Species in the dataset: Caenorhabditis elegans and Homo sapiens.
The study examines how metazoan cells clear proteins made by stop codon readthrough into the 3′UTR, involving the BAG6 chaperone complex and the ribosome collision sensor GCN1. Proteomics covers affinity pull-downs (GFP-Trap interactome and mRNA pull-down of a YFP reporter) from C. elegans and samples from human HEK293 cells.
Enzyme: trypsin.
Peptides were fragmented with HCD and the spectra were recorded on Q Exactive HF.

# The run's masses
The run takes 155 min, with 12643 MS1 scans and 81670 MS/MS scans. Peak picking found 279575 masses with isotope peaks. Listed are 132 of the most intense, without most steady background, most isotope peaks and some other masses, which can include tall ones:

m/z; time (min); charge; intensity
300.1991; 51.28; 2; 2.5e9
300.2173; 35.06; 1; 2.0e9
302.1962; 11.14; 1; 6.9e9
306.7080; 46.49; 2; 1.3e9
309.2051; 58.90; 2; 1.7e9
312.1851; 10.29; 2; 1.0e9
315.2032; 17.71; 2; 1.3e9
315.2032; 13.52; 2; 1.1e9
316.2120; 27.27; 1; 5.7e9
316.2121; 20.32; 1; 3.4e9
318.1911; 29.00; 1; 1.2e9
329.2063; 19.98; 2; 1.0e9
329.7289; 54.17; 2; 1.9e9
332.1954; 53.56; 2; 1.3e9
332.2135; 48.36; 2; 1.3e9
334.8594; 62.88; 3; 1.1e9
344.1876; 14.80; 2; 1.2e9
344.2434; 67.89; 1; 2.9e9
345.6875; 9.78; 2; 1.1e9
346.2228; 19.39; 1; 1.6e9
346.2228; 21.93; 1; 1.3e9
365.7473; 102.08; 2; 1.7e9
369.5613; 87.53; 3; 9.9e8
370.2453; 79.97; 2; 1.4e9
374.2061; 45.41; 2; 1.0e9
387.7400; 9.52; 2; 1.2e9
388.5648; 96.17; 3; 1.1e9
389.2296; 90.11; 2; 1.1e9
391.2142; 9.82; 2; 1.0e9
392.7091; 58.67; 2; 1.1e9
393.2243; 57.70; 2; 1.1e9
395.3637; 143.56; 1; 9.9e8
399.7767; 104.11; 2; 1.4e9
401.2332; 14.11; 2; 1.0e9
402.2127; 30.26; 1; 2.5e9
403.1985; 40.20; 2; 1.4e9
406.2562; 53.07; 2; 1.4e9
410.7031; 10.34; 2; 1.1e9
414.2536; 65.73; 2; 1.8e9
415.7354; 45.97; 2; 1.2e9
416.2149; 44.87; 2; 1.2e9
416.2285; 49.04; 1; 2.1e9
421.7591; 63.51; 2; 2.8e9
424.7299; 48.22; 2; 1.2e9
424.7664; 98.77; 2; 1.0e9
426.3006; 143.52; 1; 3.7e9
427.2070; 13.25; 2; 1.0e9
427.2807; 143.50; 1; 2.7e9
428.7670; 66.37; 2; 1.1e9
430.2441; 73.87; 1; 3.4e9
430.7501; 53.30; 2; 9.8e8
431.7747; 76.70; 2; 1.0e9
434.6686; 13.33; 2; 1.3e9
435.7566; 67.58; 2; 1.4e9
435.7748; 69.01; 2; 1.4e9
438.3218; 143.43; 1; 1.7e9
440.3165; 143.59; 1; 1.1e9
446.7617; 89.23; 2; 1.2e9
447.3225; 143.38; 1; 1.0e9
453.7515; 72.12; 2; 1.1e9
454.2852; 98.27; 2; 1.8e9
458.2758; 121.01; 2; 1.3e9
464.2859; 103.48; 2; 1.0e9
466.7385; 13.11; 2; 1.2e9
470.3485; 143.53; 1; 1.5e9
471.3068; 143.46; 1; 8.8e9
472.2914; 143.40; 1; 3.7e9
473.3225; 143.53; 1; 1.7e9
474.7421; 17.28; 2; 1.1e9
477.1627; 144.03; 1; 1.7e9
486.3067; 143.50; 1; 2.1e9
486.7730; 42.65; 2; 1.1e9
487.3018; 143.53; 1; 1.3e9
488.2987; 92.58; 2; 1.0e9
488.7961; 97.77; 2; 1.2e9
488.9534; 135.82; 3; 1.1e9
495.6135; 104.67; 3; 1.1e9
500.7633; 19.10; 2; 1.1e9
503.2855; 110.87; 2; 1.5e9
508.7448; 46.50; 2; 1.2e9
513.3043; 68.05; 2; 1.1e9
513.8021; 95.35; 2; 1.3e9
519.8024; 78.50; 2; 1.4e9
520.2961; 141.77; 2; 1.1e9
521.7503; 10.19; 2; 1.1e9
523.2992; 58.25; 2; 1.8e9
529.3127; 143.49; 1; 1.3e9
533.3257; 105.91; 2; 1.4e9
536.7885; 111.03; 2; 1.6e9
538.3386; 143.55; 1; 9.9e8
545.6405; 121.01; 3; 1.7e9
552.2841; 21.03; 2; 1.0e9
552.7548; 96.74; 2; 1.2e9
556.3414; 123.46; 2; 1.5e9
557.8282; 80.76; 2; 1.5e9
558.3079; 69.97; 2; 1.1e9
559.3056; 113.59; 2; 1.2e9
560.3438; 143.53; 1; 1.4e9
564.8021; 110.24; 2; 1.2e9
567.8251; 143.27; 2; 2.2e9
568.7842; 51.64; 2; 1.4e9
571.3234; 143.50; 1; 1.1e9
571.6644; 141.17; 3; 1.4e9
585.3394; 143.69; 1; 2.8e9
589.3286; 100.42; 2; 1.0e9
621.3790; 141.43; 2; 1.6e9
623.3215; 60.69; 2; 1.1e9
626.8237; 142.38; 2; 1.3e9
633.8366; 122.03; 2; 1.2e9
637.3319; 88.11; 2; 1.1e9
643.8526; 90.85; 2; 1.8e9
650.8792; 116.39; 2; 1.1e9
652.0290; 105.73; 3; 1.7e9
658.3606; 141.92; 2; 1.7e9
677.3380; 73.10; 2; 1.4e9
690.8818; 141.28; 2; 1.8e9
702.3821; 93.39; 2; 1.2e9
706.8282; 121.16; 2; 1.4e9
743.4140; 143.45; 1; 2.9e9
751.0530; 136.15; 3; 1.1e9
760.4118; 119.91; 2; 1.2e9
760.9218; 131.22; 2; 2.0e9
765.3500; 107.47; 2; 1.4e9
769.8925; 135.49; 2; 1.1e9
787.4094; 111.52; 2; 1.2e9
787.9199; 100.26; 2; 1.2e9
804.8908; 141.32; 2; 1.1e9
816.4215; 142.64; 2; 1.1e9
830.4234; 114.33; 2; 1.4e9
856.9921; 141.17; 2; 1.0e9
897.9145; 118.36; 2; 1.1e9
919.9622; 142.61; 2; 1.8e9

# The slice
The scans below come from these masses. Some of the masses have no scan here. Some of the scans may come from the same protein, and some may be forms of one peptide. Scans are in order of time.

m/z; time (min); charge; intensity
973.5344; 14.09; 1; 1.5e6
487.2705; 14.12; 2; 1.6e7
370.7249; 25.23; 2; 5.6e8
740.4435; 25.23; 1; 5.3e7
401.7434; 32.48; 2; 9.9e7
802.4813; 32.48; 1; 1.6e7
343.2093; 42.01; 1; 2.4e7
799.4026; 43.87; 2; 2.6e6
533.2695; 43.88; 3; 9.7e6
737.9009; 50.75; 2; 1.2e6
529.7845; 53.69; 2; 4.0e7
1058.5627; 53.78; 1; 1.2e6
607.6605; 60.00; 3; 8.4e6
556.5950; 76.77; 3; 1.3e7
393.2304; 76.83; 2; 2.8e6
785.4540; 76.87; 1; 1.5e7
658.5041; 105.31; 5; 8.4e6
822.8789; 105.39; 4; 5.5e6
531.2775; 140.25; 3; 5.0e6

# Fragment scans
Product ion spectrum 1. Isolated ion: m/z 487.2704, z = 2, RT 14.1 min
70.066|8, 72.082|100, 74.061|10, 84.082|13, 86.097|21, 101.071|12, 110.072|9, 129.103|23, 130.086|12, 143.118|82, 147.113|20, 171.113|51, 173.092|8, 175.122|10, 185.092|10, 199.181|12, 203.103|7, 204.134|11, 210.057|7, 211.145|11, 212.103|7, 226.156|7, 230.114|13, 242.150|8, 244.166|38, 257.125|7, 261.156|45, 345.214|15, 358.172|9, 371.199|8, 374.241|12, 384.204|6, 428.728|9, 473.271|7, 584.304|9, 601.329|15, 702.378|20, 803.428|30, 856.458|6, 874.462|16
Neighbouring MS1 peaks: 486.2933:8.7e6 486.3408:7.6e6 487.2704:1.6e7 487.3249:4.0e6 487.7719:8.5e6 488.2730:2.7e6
Fragment matches: y1 +K 147.113; y2 +P 244.166; y3 +T 345.214; y4 +Q 473.271; y5 +Q 601.329; y6 +T 702.378; y7 +T 803.428; y8 +A 874.462; b2 +VA 171.113; y1-H2O 129.103; y1-NH3 130.086; y2-H2O 226.156; y5-NH3 584.304; y8-H2O 856.458; y8-H2O++ 428.728; a2 143.118; internal AT 173.092; internal TT-H2O 185.092; internal TT 203.103; internal TQ-H2O 212.103; internal TQ 230.114; internal QQ 257.125; internal TQQ 358.172; Imm-P 70.066; Imm-V 72.082; Imm-T 74.061; Imm-K-NH3 84.082; Imm-Q 101.071
Proposed peptide: VATTQQTPK
Confidence in the match: near certain
Protein: 26S proteasome non-ATPase regulatory subunit 2 (rpn-1, Q9GZH5)

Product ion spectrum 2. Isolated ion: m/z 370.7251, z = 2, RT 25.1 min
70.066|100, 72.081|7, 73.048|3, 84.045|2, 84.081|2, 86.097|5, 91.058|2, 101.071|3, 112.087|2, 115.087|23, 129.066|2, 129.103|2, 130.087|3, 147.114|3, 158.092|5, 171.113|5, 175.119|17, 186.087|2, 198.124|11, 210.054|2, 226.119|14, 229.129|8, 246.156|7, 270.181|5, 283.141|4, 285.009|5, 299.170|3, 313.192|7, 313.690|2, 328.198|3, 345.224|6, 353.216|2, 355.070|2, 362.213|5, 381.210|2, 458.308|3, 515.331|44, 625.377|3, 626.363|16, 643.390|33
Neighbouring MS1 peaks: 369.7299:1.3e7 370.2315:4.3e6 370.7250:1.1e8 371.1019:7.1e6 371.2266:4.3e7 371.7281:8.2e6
Fragment matches: y1 +R 175.119; y2 +A 246.156; y3 +V 345.224; y4 +L 458.308; y5 +G 515.331; y6 +Q 643.390; b2 +PQ 226.119; b3 +G 283.141; y1-NH3 158.092; y2-NH3 229.129; y3-NH3 328.198; y6-NH3 626.363; a2 198.124; precursor-NH3++ 362.213; internal GL 171.113; internal QG 186.087; internal GLV 270.181; internal QGL 299.170; Imm-P 70.066; Imm-V 72.081; Imm-Q-NH3 84.045; Imm-L/I 86.097; Imm-Q 101.071; Imm-R-NH3 112.087
Proposed peptide: PQGLVAR
Confidence in the match: near certain
Protein: Large ribosomal subunit protein uL16 (rpl-10L, Q09533)

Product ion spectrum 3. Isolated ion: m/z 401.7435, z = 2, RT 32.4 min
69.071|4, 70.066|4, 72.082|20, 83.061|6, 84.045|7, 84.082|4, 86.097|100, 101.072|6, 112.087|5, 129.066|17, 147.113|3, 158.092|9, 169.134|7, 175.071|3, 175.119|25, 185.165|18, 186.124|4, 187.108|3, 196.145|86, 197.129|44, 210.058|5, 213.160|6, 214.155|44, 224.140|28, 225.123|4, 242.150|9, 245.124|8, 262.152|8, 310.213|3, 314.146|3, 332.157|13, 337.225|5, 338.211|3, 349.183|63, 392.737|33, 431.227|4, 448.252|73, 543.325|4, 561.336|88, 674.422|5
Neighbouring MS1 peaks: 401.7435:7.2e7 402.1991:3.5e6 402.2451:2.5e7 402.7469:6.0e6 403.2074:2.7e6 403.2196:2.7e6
Fragment matches: y1 +R 175.119; y2 +S 262.152; y3 +S 349.183; y4 +V 448.252; y5 +I 561.336; y6 +I 674.422; b2 +QI 242.150; y1-NH3 158.092; y2-NH3 245.124; y3-NH3 332.157; y4-NH3 431.227; y5-H2O 543.325; b2-H2O 224.140; b2-NH3 225.123; b3-H2O 337.225; b3-NH3 338.211; a1 101.072; a2 214.155; precursor-H2O++ 392.737; internal SS 175.071; internal IV-CO 185.165; internal VS 187.108; internal IV 213.160; Imm-V 72.082; Imm-Q-NH3 84.045; Imm-L/I 86.097; Imm-R-NH3 112.087
Proposed peptide: QIIVSSR
Confidence in the match: near certain
Protein: Large ribosomal subunit protein uL16 (rpl-10L, Q09533)

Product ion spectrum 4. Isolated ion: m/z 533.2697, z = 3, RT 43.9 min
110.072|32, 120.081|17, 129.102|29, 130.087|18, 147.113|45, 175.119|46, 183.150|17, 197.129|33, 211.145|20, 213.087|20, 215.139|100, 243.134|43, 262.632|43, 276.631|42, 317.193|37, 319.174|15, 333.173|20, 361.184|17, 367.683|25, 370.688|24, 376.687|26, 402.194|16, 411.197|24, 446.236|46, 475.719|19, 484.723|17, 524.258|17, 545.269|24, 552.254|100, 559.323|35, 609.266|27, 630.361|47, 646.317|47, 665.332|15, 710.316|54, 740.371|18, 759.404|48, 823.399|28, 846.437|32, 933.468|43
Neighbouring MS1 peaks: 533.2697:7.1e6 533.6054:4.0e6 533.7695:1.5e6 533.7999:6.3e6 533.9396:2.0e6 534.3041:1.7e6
Fragment matches: y1 +R 175.119; y3 +AA 317.193; y4 +E 446.236; y5 +L 559.323; y6 +A 630.361; y7 +E 759.404; y8 +S 846.437; y9 +S 933.468; b4 552.254; b4++ 276.631; b5 +L 665.332; b5++ 333.173; b6++ +S 376.687; b8++ +SE 484.723; b6-H2O++ 367.683; b7-H2O++ 411.197; b8-H2O++ 475.719; a4 524.258; internal LE-CO 215.139; internal LE 243.134; Imm-H 110.072
Proposed peptide: EREHLSSEALEAAR
Confidence in the match: near certain
Protein: Large ribosomal subunit protein uL16 (rpl-10L, Q09533)

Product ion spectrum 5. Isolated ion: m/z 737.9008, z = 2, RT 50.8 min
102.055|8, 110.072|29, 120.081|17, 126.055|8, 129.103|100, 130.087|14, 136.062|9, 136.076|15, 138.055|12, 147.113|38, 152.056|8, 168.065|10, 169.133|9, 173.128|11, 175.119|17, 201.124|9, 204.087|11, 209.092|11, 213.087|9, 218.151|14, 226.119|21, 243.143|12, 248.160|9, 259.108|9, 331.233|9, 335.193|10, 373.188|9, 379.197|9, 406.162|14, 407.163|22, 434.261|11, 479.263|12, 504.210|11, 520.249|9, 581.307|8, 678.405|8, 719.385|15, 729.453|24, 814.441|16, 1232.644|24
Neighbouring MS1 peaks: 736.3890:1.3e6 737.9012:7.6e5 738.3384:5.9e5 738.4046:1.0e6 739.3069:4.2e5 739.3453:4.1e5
Fragment matches: y1 +K 147.113; y2 +T 248.160; y3 +S 335.193; y4 +V 434.261; y7 +PVV 729.453; y11 1232.644; b2 +KN 243.143; y1-H2O 129.103; y1-NH3 130.087; b2-NH3 226.119; internal PDYQ 504.210; Imm-Y 136.076
Proposed peptide: KNPDYQPVVVSTK
Confidence in the match: near certain
Protein: 26S proteasome non-ATPase regulatory subunit 2 (rpn-1, Q9GZH5)

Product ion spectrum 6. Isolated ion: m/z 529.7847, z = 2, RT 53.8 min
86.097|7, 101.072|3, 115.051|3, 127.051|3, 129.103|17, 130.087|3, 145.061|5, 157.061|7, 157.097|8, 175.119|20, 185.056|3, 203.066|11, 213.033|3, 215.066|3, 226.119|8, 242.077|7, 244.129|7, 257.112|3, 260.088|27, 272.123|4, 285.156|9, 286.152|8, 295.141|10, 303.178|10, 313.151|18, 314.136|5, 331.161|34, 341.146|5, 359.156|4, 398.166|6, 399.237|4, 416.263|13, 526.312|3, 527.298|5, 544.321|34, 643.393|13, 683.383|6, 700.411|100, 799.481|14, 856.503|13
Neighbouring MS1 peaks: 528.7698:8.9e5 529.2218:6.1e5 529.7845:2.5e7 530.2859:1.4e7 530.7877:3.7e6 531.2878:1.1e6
Fragment matches: y1 +R 175.119; y2 +Q 303.178; y3 +L 416.263; y4 +Q 544.321; y5 +V 643.393; y6 +G 700.411; y7 +V 799.481; y8 +G 856.503; b2 +SD 203.066; b3 +G 260.088; b4 +V 359.156; y2-NH3 286.152; y3-NH3 399.237; y4-H2O 526.312; y4-NH3 527.298; y6-NH3 683.383; b2-H2O 185.056; b3-H2O 242.077; b4-H2O 341.146; b5-H2O 398.166; a4 331.161; internal GV-CO 129.103; internal GV 157.097; internal DGV 272.123; internal GVQ 285.156; Imm-L/I 86.097; Imm-Q 101.072
Proposed peptide: SDGVGVQLQR
Confidence in the match: near certain
Protein: Large ribosomal subunit protein uL16 (rpl-10L, Q09533)

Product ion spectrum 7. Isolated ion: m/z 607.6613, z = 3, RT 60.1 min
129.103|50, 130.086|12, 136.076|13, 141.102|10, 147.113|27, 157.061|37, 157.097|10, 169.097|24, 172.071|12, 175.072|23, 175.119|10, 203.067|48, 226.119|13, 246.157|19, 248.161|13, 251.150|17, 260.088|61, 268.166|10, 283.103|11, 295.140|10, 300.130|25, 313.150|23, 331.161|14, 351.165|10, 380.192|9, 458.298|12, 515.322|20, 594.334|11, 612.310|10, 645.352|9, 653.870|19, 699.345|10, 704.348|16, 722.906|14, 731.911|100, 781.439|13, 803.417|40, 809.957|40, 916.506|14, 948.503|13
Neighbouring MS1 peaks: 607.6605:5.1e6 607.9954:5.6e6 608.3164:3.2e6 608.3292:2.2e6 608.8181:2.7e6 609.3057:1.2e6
Fragment matches: y1 +K 147.113; y2 +T 248.161; y4 +PL 458.298; y5 +G 515.322; y11++ 653.870; y13++ +GV 731.911; y14++ +V 781.439; y15++ +G 809.957; b2 +SD 203.067; b3 +G 260.088; y1-H2O 129.103; y1-NH3 130.086; y11-NH3++ 645.352; y13-H2O++ 722.906; a2 175.072; internal GV 157.097; internal GPL 268.166
Proposed peptide: SDGVGVQLQREHGPLTK
Confidence in the match: near certain
Protein: Large ribosomal subunit protein uL16 (rpl-10L, Q09533)

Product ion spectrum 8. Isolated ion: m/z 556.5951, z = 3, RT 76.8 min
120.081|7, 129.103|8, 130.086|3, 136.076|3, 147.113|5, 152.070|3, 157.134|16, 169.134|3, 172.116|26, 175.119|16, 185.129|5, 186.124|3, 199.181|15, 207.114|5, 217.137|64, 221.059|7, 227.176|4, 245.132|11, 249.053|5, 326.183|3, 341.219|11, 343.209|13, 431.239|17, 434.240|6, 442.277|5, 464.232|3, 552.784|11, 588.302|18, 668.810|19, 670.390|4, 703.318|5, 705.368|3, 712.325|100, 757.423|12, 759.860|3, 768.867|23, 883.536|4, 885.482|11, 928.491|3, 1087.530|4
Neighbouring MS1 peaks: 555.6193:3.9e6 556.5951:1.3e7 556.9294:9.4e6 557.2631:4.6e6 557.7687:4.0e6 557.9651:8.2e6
Fragment matches: -
Proposed peptide: none found

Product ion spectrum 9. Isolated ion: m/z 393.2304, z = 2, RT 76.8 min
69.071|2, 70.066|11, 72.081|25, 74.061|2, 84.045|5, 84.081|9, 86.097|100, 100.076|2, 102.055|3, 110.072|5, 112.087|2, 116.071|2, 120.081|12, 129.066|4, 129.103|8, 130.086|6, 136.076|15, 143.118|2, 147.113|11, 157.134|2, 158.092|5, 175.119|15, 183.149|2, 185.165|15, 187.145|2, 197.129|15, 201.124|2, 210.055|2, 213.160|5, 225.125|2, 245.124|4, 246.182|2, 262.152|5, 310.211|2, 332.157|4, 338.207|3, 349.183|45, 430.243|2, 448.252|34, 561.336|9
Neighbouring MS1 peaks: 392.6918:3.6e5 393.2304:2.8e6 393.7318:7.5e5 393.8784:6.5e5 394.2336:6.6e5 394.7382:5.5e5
Compared with scan 3, this peptide measures about 17.03 Da lighter. The peaks in common include that scan's y1, y2, y3, y4 and y5. Moved by the same mass: that scan's b2 to 225.125.
Fragment matches: y1 +R 175.119; y2 +S 262.152; y3 +S 349.183; y4 +V 448.252; y5 +I 561.336; b2 +[-17.0265]-QI 225.125; b3 +I 338.207; y1-NH3 158.092; y2-NH3 245.124; y3-NH3 332.157; y4-H2O 430.243; a1 84.045; a2 197.129; a3 310.211; internal IV-CO 185.165; internal IV 213.160; Imm-V 72.081; Imm-L/I 86.097; Imm-R-NH3 112.087
Proposed peptide: [-17.0265]-QIIVSSR
Confidence in the match: near certain
Protein: Large ribosomal subunit protein uL16 (rpl-10L, Q09533)

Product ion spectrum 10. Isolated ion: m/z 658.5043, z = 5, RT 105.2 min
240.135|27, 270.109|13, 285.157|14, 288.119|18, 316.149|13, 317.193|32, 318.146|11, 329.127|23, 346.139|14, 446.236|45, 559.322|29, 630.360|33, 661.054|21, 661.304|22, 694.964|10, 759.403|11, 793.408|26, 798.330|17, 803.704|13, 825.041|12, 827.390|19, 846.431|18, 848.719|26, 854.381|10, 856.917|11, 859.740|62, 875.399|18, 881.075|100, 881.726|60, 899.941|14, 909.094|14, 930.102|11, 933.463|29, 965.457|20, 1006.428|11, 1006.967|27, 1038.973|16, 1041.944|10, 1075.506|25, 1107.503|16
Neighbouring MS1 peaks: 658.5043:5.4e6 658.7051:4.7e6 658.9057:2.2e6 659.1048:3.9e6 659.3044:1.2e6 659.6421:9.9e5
Relative to scan 4, the neutral mass is about 1690.70 Da heavier. The peaks in common include scan 4's y3, y4, y5, y6, y7, y8 and y9.
Fragment matches: y3 +AAR 317.193; y4 +E 446.236; y5 +L 559.322; y6 +A 630.360; y7 +E 759.403; y8 +S 846.431; y9 +S 933.463; y16++ 899.941; y17++ +M 965.457; y18++ +M[+15.9949] 1038.973; y19++ +H 1107.503; y21+++ +C[+57.0215]V 825.041; y22+++ +A 848.719; y23+++ +P 881.075; y24+++ +F 930.102; b3 +ANV 285.157; b10 1075.506; internal SEA-H2O 270.109; internal SEA 288.119; internal VDT 316.149; internal PAC[+57.0215] 329.127
Proposed peptide: ANVDTFPAC[+57.0215]VHM[+15.9949]MSNEREHLSSEALEAAR
Confidence in the match: very likely
Other possibilities: ANVDTFPAC[+57.0215]VHMM[+15.9949]SNEREHLSSEALEAAR, long shot
The site of the modification is ambiguous.
Protein: Large ribosomal subunit protein uL16 (rpl-10L, Q09533)

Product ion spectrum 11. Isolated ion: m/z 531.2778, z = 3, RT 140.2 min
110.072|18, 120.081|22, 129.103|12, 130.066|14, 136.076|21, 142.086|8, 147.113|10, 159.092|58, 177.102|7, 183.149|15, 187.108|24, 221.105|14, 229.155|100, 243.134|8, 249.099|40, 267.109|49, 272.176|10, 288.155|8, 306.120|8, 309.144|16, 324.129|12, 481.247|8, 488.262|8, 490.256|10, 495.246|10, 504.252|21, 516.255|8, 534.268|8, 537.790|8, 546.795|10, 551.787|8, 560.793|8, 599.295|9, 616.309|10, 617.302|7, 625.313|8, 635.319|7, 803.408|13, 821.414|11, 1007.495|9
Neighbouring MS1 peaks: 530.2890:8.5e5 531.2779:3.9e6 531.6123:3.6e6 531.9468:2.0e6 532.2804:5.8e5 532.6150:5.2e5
Fragment matches: y2 +PI 229.155; y12+++ 488.262; b2 +EH 267.109; b3 +G 324.129; b5 +PL 534.268; b6 +T 635.319; b7 +K[+58.0055] 821.414; b8 +W 1007.495; b8++ 504.252; b9++ +I 560.793; b10++ +E 625.313; b2-H2O 249.099; b3-H2O 306.120; b5-H2O 516.255; b6-H2O 617.302; b7-H2O 803.408; b8-H2O++ 495.246; b9-H2O++ 551.787; b10-H2O++ 616.309; internal IE 243.134; internal TK[+58.0055] 288.155; Imm-H 110.072; Imm-W 159.092
Proposed peptide: EHGPLTK[+58.0055]WIENPI
Confidence in the match: likely
Protein: Large ribosomal subunit protein uL16 (rpl-10L, Q09533), if the peptide is right

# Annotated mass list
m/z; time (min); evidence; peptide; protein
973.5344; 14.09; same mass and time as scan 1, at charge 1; VATTQQTPK; rpn-1
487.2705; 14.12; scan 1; VATTQQTPK; rpn-1
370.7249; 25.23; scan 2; PQGLVAR; rpl-10L
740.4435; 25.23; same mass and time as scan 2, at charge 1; PQGLVAR; rpl-10L
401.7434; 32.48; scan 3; QIIVSSR; rpl-10L
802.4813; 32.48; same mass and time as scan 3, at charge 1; QIIVSSR; rpl-10L
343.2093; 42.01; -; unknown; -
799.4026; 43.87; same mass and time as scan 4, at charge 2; EREHLSSEALEAAR; rpl-10L
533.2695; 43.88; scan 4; EREHLSSEALEAAR; rpl-10L
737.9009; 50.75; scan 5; KNPDYQPVVVSTK; rpn-1
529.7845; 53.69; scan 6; SDGVGVQLQR; rpl-10L
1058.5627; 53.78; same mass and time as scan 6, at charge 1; SDGVGVQLQR; rpl-10L
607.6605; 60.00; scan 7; SDGVGVQLQREHGPLTK; rpl-10L
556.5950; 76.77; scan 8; unknown; -
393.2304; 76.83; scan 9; [-17.0265]-QIIVSSR; rpl-10L
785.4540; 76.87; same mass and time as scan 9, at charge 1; [-17.0265]-QIIVSSR; rpl-10L
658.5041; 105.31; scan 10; ANVDTFPAC[+57.0215]VHM[+15.9949]MSNEREHLSSEALEAAR (site uncertain); rpl-10L
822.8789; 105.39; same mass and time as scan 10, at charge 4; ANVDTFPAC[+57.0215]VHM[+15.9949]MSNEREHLSSEALEAAR (site uncertain); rpl-10L
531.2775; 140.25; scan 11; EHGPLTK[+58.0055]WIENPI (uncertain); rpl-10L, if the peptide is right

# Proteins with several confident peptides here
- Scans 1 and 5: 2 peptides of 26S proteasome non-ATPase regulatory subunit 2 (rpn-1, Q9GZH5). These scans cover residues 2-10 and 968-980 of its 981 residues.
- Scans 2, 3, 4, 6, 7, 9 and 10: 6 peptides of Large ribosomal subunit protein uL16 (rpl-10L, Q09533). These scans cover residues 41-69, 122-128, 163-169 and 192-208 of its 214 residues. Scan 11 may belong here too.